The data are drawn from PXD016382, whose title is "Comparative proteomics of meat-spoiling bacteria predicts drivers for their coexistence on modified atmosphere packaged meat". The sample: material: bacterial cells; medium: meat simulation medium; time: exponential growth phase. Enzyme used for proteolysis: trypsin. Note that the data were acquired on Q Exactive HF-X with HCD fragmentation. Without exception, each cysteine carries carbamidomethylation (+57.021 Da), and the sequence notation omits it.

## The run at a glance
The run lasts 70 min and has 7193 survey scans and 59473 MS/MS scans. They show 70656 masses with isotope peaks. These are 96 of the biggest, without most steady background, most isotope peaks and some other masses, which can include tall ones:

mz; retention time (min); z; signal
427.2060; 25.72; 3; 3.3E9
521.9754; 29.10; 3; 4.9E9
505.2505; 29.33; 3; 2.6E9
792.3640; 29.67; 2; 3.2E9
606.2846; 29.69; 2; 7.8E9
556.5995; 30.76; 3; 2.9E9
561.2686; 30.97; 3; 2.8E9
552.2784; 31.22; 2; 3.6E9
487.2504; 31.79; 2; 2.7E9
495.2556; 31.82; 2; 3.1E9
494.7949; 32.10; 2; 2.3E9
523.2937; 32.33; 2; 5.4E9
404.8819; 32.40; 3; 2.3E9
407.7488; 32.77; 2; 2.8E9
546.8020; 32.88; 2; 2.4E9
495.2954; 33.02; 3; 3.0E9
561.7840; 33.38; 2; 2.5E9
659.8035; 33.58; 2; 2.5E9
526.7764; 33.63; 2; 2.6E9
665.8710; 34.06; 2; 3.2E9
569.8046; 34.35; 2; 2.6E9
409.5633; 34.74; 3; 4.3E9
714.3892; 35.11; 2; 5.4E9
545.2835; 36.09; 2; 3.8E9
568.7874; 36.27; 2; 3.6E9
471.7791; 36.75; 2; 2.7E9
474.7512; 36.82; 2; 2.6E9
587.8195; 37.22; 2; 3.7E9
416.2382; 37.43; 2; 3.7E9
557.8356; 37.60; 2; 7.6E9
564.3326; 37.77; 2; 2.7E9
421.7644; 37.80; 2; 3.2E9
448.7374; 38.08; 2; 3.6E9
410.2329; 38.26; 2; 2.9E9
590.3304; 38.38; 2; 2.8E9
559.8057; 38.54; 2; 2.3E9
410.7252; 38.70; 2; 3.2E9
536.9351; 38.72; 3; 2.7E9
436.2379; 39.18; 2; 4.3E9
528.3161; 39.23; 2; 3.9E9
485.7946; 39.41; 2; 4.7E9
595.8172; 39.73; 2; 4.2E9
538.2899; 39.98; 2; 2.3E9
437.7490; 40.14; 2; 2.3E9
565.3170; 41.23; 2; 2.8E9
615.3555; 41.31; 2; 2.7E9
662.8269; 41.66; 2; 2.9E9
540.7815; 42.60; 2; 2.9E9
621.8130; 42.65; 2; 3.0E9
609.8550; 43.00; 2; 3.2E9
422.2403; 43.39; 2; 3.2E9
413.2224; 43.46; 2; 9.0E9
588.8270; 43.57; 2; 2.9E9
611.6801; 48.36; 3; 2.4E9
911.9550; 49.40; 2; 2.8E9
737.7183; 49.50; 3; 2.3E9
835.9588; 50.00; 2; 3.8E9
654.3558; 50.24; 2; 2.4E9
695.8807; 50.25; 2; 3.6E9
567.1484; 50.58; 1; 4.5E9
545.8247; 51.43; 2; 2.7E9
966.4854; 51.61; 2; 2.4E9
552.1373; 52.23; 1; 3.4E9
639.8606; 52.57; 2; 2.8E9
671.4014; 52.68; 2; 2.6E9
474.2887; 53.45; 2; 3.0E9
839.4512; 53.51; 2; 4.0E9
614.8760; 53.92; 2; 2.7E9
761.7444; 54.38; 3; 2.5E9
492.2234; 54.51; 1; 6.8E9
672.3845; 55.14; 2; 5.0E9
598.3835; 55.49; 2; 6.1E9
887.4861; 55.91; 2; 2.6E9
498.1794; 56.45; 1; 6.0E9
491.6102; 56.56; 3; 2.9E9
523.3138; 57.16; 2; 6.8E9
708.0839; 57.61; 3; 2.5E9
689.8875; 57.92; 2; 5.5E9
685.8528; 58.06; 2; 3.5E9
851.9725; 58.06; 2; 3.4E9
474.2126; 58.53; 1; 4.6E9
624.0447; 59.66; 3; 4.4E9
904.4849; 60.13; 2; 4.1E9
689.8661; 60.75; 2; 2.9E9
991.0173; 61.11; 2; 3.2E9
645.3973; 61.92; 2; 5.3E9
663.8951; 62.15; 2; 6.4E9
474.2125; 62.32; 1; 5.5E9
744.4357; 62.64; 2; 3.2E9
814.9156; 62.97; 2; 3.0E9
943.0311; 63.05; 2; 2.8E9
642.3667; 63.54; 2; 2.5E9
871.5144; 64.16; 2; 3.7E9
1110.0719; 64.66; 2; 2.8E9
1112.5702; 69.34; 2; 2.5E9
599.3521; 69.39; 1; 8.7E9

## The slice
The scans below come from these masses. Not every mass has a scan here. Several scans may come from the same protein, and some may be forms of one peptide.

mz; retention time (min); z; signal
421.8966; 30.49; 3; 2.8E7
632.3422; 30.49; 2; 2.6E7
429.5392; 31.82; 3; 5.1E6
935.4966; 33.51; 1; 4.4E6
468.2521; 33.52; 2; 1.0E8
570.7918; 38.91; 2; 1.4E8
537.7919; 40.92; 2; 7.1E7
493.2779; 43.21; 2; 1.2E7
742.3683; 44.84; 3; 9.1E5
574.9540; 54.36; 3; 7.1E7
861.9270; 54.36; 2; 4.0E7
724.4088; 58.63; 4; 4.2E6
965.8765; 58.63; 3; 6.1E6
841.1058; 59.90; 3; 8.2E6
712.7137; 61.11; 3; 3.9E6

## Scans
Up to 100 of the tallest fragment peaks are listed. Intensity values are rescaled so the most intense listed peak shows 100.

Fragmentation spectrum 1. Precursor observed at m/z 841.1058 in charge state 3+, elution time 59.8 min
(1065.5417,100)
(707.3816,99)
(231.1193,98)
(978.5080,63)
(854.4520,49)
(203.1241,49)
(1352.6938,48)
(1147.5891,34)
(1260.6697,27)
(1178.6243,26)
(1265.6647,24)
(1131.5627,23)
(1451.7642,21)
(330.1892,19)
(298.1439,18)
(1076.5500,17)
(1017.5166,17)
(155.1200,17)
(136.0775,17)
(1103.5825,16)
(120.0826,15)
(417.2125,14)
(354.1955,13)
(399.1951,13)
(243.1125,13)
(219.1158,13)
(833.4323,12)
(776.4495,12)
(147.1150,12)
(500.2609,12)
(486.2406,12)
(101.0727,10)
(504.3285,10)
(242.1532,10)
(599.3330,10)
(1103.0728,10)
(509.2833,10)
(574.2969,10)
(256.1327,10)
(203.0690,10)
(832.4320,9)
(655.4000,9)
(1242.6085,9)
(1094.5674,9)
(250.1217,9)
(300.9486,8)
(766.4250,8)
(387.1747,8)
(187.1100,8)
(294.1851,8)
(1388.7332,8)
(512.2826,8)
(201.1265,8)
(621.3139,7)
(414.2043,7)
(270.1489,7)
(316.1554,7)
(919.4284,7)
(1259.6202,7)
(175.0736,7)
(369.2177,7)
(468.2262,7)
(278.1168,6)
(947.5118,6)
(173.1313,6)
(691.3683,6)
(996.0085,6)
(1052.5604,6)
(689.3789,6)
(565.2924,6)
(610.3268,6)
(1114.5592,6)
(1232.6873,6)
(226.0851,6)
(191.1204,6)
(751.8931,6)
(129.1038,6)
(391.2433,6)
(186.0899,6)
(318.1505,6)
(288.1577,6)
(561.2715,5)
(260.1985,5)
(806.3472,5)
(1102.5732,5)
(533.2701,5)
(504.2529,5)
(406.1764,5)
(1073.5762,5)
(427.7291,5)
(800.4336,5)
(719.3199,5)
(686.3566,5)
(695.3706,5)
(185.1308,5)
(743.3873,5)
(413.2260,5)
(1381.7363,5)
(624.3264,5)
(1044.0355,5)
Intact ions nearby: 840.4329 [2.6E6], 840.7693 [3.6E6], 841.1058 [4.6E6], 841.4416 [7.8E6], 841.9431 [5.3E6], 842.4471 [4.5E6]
Candidate: DSLTLNRFEALQNYFPTSQFK via the M+2 peak (99%)
What each peak is:
m/z 101.0727: Q immonium
m/z 120.0826: F immonium
m/z 129.1038: y1-H2O
m/z 136.0775: Y immonium
m/z 147.1150: y1
m/z 175.0736: a2
m/z 203.0690: b2
m/z 288.1577: a3
m/z 294.1851: y2
m/z 298.1439: b3-H2O
m/z 316.1554: b3
m/z 354.1955: y6²⁺
m/z 399.1951: b4-H2O
m/z 406.1764: int(QNY)
m/z 414.2043: int(PTSQ)
m/z 427.7291: y7²⁺
m/z 500.2609: y8-H2O²⁺
m/z 509.2833: y4
m/z 512.2826: b5-H2O
m/z 561.2715: int(PTSQF)
m/z 565.2924: b10-H2O²⁺
m/z 574.2969: b10²⁺
m/z 610.3268: y5
m/z 621.3139: y10-H2O²⁺
m/z 686.3566: b12-NH3²⁺
m/z 707.3816: y6
m/z 751.8931: b13²⁺
m/z 800.4336: b7
m/z 833.4323: b14²⁺
m/z 854.4520: y7
m/z 947.5118: b8
m/z 1017.5166: y8
m/z 1076.5500: b9
m/z 1102.5732: y18²⁺
m/z 1103.0728: y18²⁺ isotope
m/z 1103.5825: y18²⁺ 2nd isotope
m/z 1131.5627: y9
m/z 1147.5891: b10
m/z 1232.6873: a11
m/z 1259.6202: y10
m/z 1260.6697: b11
m/z 1388.7332: b12

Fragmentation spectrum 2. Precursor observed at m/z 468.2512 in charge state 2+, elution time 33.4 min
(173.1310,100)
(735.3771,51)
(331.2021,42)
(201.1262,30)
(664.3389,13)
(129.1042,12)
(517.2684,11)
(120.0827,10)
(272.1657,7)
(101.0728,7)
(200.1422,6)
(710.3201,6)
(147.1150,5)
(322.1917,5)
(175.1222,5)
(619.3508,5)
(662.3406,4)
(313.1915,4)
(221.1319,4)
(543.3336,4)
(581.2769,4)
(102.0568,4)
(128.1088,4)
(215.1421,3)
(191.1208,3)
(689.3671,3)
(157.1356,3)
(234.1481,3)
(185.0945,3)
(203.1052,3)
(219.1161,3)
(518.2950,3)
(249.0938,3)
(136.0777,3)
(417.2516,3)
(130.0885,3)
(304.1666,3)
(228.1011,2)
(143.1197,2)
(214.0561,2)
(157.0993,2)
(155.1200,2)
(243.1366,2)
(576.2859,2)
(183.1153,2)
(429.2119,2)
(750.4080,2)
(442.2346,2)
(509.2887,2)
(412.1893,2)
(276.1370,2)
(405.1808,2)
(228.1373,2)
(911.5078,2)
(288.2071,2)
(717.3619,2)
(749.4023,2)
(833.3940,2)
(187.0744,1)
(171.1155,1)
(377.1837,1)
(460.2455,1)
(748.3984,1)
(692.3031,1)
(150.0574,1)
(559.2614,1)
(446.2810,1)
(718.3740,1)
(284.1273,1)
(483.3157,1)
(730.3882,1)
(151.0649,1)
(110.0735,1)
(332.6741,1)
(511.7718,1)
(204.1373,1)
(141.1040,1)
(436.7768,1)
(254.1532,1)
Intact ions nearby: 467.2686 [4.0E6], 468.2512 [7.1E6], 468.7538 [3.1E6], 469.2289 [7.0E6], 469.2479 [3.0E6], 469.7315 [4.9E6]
Candidate: TVAFGEPSK (99%)
What each peak is:
m/z 102.0568: E immonium
m/z 120.0827: F immonium
m/z 129.1042: y1-H2O
m/z 130.0885: y1-NH3
m/z 143.1197: int(VA-CO)
m/z 147.1150: y1
m/z 157.0993: int(PS-CO)
m/z 171.1155: int(VA)
m/z 173.1310: a2
m/z 183.1153: b2-H2O
m/z 185.0945: int(PS)
m/z 187.0744: int(GE)
m/z 191.1208: int(AF-CO)
m/z 201.1262: b2
m/z 219.1161: int(AF)
m/z 234.1481: y2
m/z 254.1532: b3-H2O
m/z 272.1657: b3
m/z 276.1370: int(AFG)
m/z 284.1273: int(GEP)
m/z 313.1915: y3-H2O
m/z 331.2021: y3
m/z 332.6741: y6²⁺
m/z 405.1808: int(AFGE)
m/z 442.2346: y4-H2O
m/z 460.2455: y4
m/z 517.2684: y5
m/z 664.3389: y6
m/z 717.3619: y7-H2O
m/z 735.3771: y7

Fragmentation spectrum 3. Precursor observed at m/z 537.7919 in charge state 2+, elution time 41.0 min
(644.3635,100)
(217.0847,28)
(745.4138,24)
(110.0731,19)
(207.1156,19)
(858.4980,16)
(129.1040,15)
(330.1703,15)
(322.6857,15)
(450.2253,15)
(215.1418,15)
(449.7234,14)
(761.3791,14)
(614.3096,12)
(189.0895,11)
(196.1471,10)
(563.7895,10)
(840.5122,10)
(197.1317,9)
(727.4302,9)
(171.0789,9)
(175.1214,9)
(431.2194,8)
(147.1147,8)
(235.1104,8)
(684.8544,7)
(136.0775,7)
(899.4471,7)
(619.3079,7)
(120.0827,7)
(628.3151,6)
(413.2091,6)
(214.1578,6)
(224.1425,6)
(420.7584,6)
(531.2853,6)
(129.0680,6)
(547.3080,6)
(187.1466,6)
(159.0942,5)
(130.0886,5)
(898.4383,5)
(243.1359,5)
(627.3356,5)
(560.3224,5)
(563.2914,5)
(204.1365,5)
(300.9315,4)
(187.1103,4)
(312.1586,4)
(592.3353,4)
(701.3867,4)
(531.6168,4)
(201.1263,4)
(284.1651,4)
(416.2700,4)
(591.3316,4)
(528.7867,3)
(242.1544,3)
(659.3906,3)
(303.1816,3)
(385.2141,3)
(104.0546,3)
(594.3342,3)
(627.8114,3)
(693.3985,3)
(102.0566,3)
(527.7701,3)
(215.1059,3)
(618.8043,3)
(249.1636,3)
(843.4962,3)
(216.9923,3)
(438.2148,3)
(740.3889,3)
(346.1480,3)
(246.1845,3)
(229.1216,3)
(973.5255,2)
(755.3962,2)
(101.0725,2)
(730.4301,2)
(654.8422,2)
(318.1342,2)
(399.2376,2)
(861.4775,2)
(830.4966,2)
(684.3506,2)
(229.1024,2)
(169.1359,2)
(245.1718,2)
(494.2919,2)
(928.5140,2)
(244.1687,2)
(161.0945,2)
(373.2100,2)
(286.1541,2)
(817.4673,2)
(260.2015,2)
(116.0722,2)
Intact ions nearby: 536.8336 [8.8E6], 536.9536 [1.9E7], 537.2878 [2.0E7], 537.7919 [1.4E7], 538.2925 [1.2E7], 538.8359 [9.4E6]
Candidate: TDLTPMIQR (99%)
What each peak is:
m/z 101.0725: Q immonium
m/z 104.0546: M immonium
m/z 175.1214: y1
m/z 189.0895: a2
m/z 217.0847: b2
m/z 286.1541: y2-NH3
m/z 303.1816: y2
m/z 312.1586: b3-H2O
m/z 322.6857: y5²⁺
m/z 330.1703: b3
m/z 373.2100: y6²⁺
m/z 399.2376: y3-NH3
m/z 413.2091: b4-H2O
m/z 416.2700: y3
m/z 431.2194: b4
m/z 528.7867: precursor-H2O²⁺
m/z 547.3080: y4
m/z 627.3356: y5-NH3
m/z 644.3635: y5
m/z 745.4138: y6
m/z 858.4980: y7
m/z 973.5255: y8
Further peaks fit a co-eluting peptide: DVMAVGISQR (2+, m/z 538.29): b2 215.1059, b3 346.1480, y5 560.3224, y6 659.3906, y7 730.4301, y8 861.4775

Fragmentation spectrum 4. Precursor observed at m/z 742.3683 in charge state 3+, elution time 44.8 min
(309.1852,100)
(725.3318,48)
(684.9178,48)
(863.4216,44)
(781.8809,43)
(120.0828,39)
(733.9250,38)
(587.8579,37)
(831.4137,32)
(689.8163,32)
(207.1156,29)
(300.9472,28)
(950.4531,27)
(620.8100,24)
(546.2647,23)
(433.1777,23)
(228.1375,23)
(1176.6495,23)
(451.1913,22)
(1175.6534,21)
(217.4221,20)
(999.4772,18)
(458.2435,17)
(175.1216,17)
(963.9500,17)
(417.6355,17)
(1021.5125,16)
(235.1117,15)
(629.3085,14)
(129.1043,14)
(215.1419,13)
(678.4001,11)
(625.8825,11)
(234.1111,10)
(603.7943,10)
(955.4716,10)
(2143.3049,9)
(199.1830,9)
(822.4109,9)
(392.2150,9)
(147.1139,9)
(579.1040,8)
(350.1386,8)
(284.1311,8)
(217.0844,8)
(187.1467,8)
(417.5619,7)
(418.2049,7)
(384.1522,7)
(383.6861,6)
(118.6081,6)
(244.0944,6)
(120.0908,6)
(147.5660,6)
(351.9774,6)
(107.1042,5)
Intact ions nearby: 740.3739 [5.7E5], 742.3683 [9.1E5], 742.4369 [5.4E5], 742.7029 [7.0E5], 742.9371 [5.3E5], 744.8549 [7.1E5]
Candidate: SFDTIVLAGDNAASPHGNPGER (99%)
What each peak is:
m/z 120.0828: F immonium
m/z 175.1216: y1
m/z 187.1467: int(TI-CO)
m/z 207.1156: a2
m/z 215.1419: int(TI)
m/z 217.0844: int(DT)
m/z 235.1117: b2
m/z 244.0944: int(AGD)
m/z 350.1386: b3
m/z 383.6861: y7²⁺
m/z 433.1777: b4-H2O
m/z 451.1913: b4
m/z 458.2435: y4
m/z 546.2647: b5-H2O
m/z 603.7943: y12²⁺
m/z 629.3085: y6
m/z 689.8163: y14²⁺
m/z 725.3318: y15²⁺
m/z 781.8809: y16²⁺
m/z 822.4109: y17-H2O²⁺
m/z 831.4137: y17²⁺
m/z 863.4216: y8
m/z 950.4531: y9
m/z 1021.5125: y10

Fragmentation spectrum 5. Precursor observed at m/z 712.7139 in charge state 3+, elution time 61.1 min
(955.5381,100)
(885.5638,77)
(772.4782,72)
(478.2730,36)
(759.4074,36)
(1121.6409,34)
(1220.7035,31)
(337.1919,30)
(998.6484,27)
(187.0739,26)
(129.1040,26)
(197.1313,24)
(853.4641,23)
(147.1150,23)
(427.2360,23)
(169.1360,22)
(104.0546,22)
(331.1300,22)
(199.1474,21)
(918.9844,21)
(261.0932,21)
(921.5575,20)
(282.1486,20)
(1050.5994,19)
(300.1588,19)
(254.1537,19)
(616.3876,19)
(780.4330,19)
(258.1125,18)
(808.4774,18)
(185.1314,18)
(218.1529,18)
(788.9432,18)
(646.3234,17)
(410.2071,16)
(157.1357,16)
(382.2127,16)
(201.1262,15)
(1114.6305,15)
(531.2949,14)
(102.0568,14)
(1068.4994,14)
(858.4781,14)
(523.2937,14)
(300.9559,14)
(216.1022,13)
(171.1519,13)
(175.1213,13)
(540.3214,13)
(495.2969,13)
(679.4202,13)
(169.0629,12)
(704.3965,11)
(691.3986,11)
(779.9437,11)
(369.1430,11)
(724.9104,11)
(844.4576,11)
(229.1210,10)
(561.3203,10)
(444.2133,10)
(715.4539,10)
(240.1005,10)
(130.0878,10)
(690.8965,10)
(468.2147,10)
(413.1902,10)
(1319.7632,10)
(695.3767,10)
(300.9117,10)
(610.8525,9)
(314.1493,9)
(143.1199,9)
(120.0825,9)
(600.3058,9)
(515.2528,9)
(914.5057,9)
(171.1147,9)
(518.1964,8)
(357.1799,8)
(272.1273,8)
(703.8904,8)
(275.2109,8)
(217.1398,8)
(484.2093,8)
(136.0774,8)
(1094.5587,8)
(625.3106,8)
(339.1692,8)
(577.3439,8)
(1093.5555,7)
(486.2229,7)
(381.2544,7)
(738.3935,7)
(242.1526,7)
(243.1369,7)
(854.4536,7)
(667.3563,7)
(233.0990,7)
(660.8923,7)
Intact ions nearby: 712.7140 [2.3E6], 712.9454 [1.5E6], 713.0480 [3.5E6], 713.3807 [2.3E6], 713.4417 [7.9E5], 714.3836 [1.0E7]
Candidate: EGIMEQEVVAEIEYQLKK (99%)
What each peak is:
m/z 102.0568: a1
m/z 104.0546: M immonium
m/z 129.1040: y1-H2O
m/z 130.0878: y1-NH3
m/z 136.0774: Y immonium
m/z 147.1150: y1
m/z 169.0629: b2-H2O
m/z 187.0739: b2
m/z 275.2109: y2
m/z 282.1486: b3-H2O
m/z 300.1588: b3
m/z 339.1692: int(QEV-H2O)
m/z 357.1799: int(QEV)
m/z 413.1902: b4-H2O
m/z 486.2229: int(EQEV)
m/z 518.1964: int(MEQE)
m/z 561.3203: y9²⁺
m/z 610.8525: y10²⁺
m/z 679.4202: y5
m/z 724.9104: y12²⁺
m/z 779.9437: y13-H2O²⁺
m/z 780.4330: y13-NH3²⁺
m/z 788.9432: y13²⁺
m/z 808.4774: y6
m/z 844.4576: y14-H2O²⁺
m/z 853.4641: y14²⁺
m/z 918.9844: y15²⁺
m/z 921.5575: y7
m/z 1050.5994: y8
m/z 1121.6409: y9
m/z 1220.7035: y10
m/z 1319.7632: y11
Further peaks fit a co-eluting peptide: LGANAILGVSIAVAR (2+, m/z 712.94): b2 171.1147, y1 175.1213, b3 242.1526, b5 427.2360, b6 540.3214, y6 616.3876, y7 715.4539, y8 772.4782, y9 885.5638, y10 998.6484

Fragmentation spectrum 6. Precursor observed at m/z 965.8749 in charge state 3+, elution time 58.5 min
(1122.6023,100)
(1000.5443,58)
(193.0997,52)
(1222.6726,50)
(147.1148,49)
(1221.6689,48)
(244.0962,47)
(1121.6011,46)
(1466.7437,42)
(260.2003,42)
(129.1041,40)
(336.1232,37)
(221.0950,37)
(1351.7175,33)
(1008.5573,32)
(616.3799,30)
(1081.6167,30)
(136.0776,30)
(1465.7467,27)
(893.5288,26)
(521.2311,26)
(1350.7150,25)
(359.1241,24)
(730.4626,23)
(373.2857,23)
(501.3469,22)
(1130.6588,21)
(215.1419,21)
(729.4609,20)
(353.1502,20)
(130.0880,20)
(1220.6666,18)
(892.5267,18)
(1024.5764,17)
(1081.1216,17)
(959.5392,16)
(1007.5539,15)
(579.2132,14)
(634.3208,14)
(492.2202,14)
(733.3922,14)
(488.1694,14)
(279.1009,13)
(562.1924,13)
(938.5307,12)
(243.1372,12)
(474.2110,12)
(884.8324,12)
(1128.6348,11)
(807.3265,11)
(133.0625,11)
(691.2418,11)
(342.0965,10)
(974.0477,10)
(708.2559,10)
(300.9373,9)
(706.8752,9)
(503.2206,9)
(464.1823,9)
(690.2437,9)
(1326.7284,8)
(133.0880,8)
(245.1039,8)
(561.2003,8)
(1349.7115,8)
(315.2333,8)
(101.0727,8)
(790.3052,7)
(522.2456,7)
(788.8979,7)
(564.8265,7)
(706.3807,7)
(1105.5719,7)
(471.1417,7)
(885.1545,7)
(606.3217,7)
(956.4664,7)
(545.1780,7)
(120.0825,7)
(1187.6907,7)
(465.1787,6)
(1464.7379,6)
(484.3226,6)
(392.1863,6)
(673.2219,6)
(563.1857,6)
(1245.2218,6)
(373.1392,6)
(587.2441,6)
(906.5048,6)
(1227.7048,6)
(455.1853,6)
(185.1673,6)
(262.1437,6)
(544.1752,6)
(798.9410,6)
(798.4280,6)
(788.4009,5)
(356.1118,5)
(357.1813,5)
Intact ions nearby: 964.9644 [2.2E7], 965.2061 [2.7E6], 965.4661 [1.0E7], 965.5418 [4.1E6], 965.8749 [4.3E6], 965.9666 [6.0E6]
Candidate: EIYDIVLTAHNAALAAVKPGITAGELDK via the M+2 peak (90%)
What each peak is:
m/z 129.1041: y1-H2O
m/z 130.0880: y1-NH3
m/z 136.0776: Y immonium
m/z 147.1148: y1
m/z 215.1419: a2
m/z 243.1372: b2
m/z 262.1437: y2
m/z 392.1863: int(IYD)
m/z 503.2206: b4-H2O
m/z 521.2311: b4
m/z 564.8265: y11²⁺
m/z 606.3217: a5
m/z 634.3208: b5
m/z 706.3807: b13²⁺
m/z 733.3922: b6
m/z 798.4280: b15²⁺
m/z 938.5307: y19²⁺
m/z 959.5392: precursor-NH3³⁺
m/z 974.0477: y20²⁺
m/z 1000.5443: y10
m/z 1024.5764: b20²⁺
m/z 1081.1216: b21²⁺
m/z 1081.6167: b21²⁺ isotope
m/z 1128.6348: y11
m/z 1130.6588: y23²⁺
m/z 1227.7048: y12

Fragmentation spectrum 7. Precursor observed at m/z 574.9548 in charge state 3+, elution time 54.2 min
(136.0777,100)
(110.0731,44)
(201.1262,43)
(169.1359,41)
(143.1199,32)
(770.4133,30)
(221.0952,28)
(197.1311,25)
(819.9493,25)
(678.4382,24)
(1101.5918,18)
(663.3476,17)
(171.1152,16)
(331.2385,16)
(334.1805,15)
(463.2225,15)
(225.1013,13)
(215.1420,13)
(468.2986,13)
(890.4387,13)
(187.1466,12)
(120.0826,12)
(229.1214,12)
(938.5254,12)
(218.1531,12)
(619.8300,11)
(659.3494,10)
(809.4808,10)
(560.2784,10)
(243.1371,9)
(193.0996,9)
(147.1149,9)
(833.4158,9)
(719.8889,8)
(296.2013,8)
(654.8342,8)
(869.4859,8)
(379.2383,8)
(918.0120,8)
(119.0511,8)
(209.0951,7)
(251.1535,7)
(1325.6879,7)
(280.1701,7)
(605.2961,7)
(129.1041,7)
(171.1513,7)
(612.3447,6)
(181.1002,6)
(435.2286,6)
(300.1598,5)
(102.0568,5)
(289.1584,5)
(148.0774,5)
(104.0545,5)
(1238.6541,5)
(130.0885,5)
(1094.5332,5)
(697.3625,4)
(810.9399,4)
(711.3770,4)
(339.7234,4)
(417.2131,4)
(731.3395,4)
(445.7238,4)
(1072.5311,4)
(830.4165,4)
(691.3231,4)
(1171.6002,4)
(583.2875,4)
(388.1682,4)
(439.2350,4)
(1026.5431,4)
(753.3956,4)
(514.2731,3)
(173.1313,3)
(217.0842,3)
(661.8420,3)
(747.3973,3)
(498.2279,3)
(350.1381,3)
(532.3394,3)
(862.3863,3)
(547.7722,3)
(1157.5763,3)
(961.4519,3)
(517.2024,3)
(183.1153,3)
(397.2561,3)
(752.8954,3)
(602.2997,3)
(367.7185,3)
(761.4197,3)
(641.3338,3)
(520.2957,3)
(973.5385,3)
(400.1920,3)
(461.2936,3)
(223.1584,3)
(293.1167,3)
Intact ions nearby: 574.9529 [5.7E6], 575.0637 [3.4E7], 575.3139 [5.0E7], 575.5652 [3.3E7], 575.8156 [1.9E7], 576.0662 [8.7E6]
Candidate: DIITDAGFGPYFNHR (90%)
What each peak is:
m/z 110.0731: H immonium
m/z 120.0826: F immonium
m/z 136.0777: Y immonium
m/z 201.1262: a2
m/z 229.1214: b2
m/z 417.2131: y6²⁺
m/z 445.7238: y7²⁺
m/z 547.7722: y9²⁺
m/z 583.2875: y10²⁺
m/z 691.3231: y12²⁺
m/z 833.4158: b8
m/z 890.4387: b9
m/z 1094.5332: y9
Further peaks fit a co-eluting peptide: YGIEPVVTISHYEMPLHLAK (4+, m/z 575.06): y1 147.1149, y2 218.1531, b2 221.0952, y3 331.2385, b3 334.1805, b4 463.2225, y4 468.2986, b5 560.2784, b6 659.3494, y6 678.4382, y7 809.4808, y8 938.5254, y9 1101.5918, y10 1238.6541, y11 1325.6879

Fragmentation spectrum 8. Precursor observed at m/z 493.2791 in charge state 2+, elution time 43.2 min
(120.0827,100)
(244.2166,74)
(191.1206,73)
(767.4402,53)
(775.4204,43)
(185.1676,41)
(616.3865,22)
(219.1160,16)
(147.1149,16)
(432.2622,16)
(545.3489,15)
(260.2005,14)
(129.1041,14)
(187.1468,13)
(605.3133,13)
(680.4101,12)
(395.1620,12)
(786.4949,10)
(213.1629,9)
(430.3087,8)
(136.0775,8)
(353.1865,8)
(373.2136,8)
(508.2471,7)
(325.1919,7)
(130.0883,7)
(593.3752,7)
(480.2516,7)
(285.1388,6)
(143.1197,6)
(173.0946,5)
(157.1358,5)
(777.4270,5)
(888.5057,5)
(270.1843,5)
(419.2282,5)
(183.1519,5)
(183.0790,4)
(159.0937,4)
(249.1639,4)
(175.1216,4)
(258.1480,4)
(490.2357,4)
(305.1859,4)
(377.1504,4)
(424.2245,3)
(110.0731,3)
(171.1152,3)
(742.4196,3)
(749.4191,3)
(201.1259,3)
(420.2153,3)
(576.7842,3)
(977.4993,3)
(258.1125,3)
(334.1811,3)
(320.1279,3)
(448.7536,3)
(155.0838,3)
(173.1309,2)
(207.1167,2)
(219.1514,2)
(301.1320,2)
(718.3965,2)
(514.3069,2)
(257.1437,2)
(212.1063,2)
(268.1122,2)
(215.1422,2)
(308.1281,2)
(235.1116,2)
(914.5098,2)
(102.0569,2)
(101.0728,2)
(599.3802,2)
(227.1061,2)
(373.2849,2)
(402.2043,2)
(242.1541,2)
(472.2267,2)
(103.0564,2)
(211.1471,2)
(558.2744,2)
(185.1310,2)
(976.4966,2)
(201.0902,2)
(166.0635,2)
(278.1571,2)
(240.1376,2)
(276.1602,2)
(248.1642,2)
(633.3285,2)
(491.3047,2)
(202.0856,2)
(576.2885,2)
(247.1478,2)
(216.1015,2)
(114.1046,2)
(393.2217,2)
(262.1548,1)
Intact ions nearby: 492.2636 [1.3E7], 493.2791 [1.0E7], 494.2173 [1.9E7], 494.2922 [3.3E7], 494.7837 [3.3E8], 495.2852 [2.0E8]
Candidate: AFSSYGIIK (99%)
What each peak is:
m/z 120.0827: F immonium
m/z 129.1041: y1-H2O
m/z 130.0883: y1-NH3
m/z 136.0775: Y immonium
m/z 147.1149: y1
m/z 191.1206: a2
m/z 219.1160: b2
m/z 260.2005: y2
m/z 278.1571: a3
m/z 308.1281: int(SYG)
m/z 334.1811: int(YGI)
m/z 373.2849: y3
m/z 395.1620: int(SSYG)
m/z 430.3087: y4
m/z 448.7536: y8-H2O²⁺
m/z 593.3752: y5
m/z 680.4101: y6
m/z 767.4402: y7
m/z 914.5098: y8

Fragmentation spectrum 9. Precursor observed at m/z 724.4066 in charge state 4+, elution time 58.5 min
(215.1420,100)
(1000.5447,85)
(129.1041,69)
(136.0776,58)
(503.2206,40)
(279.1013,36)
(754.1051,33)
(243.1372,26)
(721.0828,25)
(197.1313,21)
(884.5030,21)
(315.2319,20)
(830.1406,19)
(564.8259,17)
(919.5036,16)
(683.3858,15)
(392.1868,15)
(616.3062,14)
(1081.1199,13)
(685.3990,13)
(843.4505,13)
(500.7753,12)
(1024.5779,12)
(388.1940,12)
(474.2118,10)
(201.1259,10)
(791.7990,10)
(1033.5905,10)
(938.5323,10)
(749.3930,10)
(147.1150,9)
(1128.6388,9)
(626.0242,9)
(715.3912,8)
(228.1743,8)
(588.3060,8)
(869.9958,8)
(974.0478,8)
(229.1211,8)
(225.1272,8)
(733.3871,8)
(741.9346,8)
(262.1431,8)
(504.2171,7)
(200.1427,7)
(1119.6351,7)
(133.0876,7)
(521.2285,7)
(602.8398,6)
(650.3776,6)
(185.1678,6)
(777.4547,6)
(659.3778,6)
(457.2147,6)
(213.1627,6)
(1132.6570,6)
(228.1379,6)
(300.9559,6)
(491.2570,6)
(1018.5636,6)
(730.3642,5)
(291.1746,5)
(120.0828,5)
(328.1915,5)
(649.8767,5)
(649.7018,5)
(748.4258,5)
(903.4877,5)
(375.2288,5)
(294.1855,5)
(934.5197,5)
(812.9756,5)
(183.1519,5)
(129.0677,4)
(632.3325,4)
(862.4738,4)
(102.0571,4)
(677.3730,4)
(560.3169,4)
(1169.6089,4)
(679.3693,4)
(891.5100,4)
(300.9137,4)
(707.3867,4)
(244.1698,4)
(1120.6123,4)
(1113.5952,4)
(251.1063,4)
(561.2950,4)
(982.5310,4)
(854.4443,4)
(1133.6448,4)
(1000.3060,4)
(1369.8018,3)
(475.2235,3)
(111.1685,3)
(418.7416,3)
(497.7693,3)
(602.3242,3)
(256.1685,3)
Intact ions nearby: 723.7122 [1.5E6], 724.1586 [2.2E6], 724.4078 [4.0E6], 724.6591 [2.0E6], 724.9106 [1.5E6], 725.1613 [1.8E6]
Candidate: EIYDIVLTAHNAALAAVKPGITAGELDK via the M+1 peak (99%)
What each peak is:
m/z 102.0571: a1
m/z 129.0677: int(AG)
m/z 129.1041: y1-H2O
m/z 136.0776: Y immonium
m/z 147.1150: y1
m/z 185.1678: int(IV-CO)
m/z 201.1259: int(DI-CO)
m/z 213.1627: int(IV)
m/z 215.1420: a2
m/z 225.1272: b2-H2O
m/z 228.1743: int(VK)
m/z 229.1211: int(DI)
m/z 243.1372: b2
m/z 251.1063: int(YD-CO)
m/z 256.1685: int(AAL)
m/z 262.1431: y2
m/z 279.1013: int(YD)
m/z 328.1915: int(DIV)
m/z 375.2288: y3
m/z 388.1940: b3-H2O
m/z 392.1868: int(IYD)
m/z 491.2570: int(YDIV)
m/z 500.7753: y10²⁺
m/z 503.2206: b4-H2O
m/z 521.2285: b4
m/z 561.2950: y5
m/z 564.8259: y11²⁺
m/z 616.3062: b5-H2O
m/z 626.0242: y19³⁺
m/z 632.3325: y6
m/z 649.7018: y20³⁺
m/z 649.8767: y13²⁺
m/z 650.3776: y13²⁺ isotope
m/z 683.3858: b20³⁺
m/z 685.3990: y14²⁺
m/z 721.0828: b21³⁺
m/z 733.3871: b6
m/z 741.9346: y15²⁺
m/z 754.1051: y23³⁺
m/z 777.4547: y16²⁺
m/z 791.7990: y24³⁺
m/z 812.9756: y17²⁺
m/z 830.1406: y25³⁺
m/z 869.9958: y18²⁺
m/z 884.5030: y26³⁺
m/z 903.4877: y9
m/z 938.5323: y19²⁺
m/z 974.0478: y20²⁺
m/z 982.5310: y10-H2O
m/z 1000.5447: y10
m/z 1018.5636: b9
m/z 1024.5779: b20²⁺
m/z 1081.1199: b21²⁺
m/z 1128.6388: y11

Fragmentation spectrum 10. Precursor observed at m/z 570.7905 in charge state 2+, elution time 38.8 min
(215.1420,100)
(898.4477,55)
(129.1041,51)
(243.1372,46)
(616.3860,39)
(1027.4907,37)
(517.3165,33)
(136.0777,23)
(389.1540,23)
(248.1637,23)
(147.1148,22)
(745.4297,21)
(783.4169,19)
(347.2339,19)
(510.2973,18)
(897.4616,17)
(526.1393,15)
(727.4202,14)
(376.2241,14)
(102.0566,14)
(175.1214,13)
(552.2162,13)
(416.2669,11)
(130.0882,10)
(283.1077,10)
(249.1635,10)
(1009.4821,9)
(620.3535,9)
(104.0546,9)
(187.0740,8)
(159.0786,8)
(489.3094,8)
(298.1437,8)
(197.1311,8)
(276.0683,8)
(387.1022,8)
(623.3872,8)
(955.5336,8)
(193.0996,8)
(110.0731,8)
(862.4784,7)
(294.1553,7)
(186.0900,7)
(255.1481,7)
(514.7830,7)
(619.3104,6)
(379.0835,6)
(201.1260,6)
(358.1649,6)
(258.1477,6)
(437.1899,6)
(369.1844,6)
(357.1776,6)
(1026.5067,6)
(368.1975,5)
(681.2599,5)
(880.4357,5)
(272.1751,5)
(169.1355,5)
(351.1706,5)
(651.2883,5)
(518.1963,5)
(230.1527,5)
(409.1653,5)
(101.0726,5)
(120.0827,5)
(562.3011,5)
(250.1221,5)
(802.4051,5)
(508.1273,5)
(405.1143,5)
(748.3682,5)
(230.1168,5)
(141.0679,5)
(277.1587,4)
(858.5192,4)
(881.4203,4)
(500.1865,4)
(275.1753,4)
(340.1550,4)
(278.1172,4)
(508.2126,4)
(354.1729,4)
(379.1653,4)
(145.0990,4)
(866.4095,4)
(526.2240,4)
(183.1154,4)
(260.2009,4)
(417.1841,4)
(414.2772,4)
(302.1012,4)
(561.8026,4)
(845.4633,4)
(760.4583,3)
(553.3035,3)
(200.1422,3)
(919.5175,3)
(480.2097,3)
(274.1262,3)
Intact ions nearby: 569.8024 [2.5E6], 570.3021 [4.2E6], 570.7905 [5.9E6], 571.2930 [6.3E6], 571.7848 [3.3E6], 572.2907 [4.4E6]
Candidate: IEDCLYVTK (99%)
What each peak is:
m/z 102.0566: E immonium
m/z 129.1041: y1-H2O
m/z 130.0882: y1-NH3
m/z 136.0777: Y immonium
m/z 147.1148: y1
m/z 215.1420: a2
m/z 230.1527: y2-H2O
m/z 243.1372: b2
m/z 248.1637: y2
m/z 340.1550: b3-H2O
m/z 347.2339: y3
m/z 358.1649: b3
m/z 387.1022: int(EDC-H2O)
m/z 389.1540: int(DCL)
m/z 405.1143: int(EDC)
m/z 437.1899: int(CLY)
m/z 500.1865: b4-H2O
m/z 510.2973: y4
m/z 518.1963: b4
m/z 552.2162: int(DCLY)
m/z 623.3872: y5
m/z 783.4169: y6
m/z 880.4357: y7-H2O
m/z 881.4203: y7-NH3
m/z 898.4477: y7
m/z 1009.4821: y8-H2O
m/z 1027.4907: y8

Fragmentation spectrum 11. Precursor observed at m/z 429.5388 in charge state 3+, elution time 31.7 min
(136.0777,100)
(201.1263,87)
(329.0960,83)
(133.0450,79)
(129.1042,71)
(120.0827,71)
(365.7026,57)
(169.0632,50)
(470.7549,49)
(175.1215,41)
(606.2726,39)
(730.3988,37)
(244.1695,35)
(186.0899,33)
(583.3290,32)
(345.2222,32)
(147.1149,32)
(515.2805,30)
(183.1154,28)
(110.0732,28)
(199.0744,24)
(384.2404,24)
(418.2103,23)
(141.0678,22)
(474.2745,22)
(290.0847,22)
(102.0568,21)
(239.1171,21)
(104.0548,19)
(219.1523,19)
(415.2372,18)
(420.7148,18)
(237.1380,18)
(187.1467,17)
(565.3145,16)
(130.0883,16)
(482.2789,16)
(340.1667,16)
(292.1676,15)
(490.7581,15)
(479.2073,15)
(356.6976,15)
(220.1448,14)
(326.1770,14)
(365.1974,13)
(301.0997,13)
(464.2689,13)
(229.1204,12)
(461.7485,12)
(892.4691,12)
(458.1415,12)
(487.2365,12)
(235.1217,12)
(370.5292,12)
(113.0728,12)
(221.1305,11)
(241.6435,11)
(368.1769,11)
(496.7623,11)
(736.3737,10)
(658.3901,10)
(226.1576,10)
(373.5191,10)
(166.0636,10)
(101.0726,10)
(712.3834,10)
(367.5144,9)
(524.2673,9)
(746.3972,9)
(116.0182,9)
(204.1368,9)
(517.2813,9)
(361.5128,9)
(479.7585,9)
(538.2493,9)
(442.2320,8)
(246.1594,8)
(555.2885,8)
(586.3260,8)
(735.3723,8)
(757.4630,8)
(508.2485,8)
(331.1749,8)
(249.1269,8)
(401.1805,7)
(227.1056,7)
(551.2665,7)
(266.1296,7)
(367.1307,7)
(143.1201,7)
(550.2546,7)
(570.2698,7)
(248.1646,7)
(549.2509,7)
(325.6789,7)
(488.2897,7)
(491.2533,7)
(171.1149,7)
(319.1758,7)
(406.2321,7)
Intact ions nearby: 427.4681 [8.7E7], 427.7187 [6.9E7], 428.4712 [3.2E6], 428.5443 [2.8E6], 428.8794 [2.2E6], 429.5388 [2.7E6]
Candidate: [Glu->pyro-Glu]-EGCEVFTHTPK (75%); alternatively something else (25%)
What each peak is:
m/z 102.0568: E immonium
m/z 110.0732: H immonium
m/z 120.0827: F immonium
m/z 129.1042: y1-H2O
m/z 130.0883: y1-NH3
m/z 133.0450: C(cam) immonium
m/z 141.0678: a2
m/z 147.1149: y1
m/z 169.0632: b2
m/z 226.1576: y2-H2O
m/z 241.6435: y4²⁺
m/z 244.1695: y2
m/z 292.1676: y5²⁺
m/z 301.0997: a3
m/z 329.0960: b3
m/z 340.1667: int(THT)
m/z 345.2222: y3
m/z 356.6976: y6-H2O²⁺
m/z 365.7026: y6²⁺
m/z 373.5191: y9³⁺
m/z 406.2321: y7-H2O²⁺
m/z 415.2372: y7²⁺
m/z 458.1415: b4
m/z 464.2689: y4-H2O
m/z 470.7549: y8-H2O²⁺
m/z 479.7585: y8²⁺
m/z 482.2789: y4
m/z 487.2365: int(FTHT)
m/z 551.2665: y9-NH3²⁺
m/z 565.3145: y5-H2O
m/z 583.3290: y5
m/z 712.3834: y6-H2O
m/z 730.3988: y6

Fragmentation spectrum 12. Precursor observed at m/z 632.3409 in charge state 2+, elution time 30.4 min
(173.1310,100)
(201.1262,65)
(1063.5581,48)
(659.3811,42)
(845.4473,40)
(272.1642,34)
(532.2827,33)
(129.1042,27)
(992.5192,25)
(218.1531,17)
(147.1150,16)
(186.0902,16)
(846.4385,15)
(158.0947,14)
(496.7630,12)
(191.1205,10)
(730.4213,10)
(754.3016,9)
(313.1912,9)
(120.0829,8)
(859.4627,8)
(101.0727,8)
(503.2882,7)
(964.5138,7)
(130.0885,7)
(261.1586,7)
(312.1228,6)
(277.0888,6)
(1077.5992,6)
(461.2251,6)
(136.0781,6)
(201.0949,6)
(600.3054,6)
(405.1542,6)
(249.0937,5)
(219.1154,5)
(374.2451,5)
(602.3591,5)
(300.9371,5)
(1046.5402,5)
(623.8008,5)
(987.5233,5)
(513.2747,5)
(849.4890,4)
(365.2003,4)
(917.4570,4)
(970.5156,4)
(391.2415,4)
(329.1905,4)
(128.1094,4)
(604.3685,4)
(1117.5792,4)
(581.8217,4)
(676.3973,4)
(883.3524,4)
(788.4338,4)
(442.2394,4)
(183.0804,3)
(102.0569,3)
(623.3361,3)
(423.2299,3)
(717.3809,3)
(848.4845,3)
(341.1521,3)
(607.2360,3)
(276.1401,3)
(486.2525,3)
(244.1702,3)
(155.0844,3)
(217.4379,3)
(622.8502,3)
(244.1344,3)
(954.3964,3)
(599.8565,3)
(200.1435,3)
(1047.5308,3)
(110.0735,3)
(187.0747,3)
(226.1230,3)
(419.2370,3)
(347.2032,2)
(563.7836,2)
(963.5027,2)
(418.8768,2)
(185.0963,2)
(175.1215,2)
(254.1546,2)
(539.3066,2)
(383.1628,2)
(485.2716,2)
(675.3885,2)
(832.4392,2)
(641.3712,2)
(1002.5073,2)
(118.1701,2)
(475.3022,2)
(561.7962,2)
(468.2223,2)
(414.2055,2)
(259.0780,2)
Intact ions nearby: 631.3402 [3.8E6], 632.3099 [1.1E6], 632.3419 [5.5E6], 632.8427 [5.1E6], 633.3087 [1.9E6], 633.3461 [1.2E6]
Compared with scan 2, this peptide measures about 328.18 Da heavier. Recurring here: that scan's b2, b3 and y1. Shifted by that mass, divided by the ion's charge: that scan's y3 to 659.3811 (y6 here), y4 to 788.4338 (y7 here), y5 to 845.4473 (y8 here), y6 to 992.5192 (y9 here), y6²⁺ to 496.7630 (y9²⁺ here).
Candidate: TVAFGEPSKEAK (99%)
What each peak is:
m/z 102.0569: E immonium
m/z 120.0829: F immonium
m/z 129.1042: y1-H2O
m/z 130.0885: y1-NH3
m/z 147.1150: y1
m/z 173.1310: a2
m/z 185.0963: int(PS)
m/z 187.0747: int(GE)
m/z 191.1205: int(AF-CO)
m/z 200.1435: y2-H2O
m/z 201.1262: b2
m/z 218.1531: y2
m/z 219.1154: int(AF)
m/z 244.1702: a3
m/z 254.1546: b3-H2O
m/z 272.1642: b3
m/z 276.1401: int(AFG)
m/z 313.1912: int(PSK)
m/z 329.1905: y3-H2O
m/z 391.2415: a4
m/z 419.2370: b4
m/z 423.2299: y8²⁺
m/z 442.2394: int(EPSK)
m/z 496.7630: y9²⁺
m/z 513.2747: int(PSKEA)
m/z 532.2827: y10²⁺
m/z 581.8217: y11²⁺
m/z 623.3361: precursor-H2O²⁺
m/z 641.3712: y6-H2O
m/z 659.3811: y6
m/z 788.4338: y7
m/z 845.4473: y8
m/z 992.5192: y9
m/z 1046.5402: b10
m/z 1063.5581: y10

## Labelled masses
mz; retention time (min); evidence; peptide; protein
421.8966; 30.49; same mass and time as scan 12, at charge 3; TVAFGEPSKEAK; Peptidase M24 family protein (A0A2R8A2B5)
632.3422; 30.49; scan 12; TVAFGEPSKEAK; Peptidase M24 family protein (A0A2R8A2B5)
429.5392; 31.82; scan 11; [Glu->pyro-Glu]-EGCEVFTHTPK (uncertain); Peptidase M24 family protein (A0A2R8A2B5), if the peptide is right
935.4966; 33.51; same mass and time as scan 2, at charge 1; TVAFGEPSK; Peptidase M24 family protein (A0A2R8A2B5)
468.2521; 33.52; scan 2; TVAFGEPSK; Peptidase M24 family protein (A0A2R8A2B5)
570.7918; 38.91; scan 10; IEDCLYVTK; Peptidase M24 family protein (A0A2R8A2B5)
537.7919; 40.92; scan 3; TDLTPMIQR; Peptidase M24 family protein (A0A2R8A2B5)
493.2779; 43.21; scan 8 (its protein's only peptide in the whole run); AFSSYGIIK; DUF1310 domain-containing protein (A0AAW8R7F6) (rests on one peptide)
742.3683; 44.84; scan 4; SFDTIVLAGDNAASPHGNPGER; Peptidase M24 family protein (A0A2R8A2B5)
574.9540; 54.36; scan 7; DIITDAGFGPYFNHR; Peptidase M24 family protein (A0A2R8A2B5)
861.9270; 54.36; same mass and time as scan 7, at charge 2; DIITDAGFGPYFNHR; Peptidase M24 family protein (A0A2R8A2B5)
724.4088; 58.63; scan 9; EIYDIVLTAHNAALAAVKPGITAGELDK via the M+1 peak; Peptidase M24 family protein (A0A2R8A2B5)
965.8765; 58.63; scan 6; EIYDIVLTAHNAALAAVKPGITAGELDK via the M+2 peak; Peptidase M24 family protein (A0A2R8A2B5)
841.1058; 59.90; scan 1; DSLTLNRFEALQNYFPTSQFK via the M+2 peak; Peptidase M24 family protein (A0A2R8A2B5)
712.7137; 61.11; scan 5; EGIMEQEVVAEIEYQLKK; Peptidase M24 family protein (A0A2R8A2B5)

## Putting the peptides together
- Scans 1, 2, 3, 4, 5, 6, 7, 9, 10 and 12: 9 peptides of Peptidase M24 family protein (CKN69_12805, A0A2R8A2B5). These scans cover residues 106-135, 168-185, 192-213, 239-278, 282-296 and 341-349 of its 365 residues. Scan 11 may belong here too.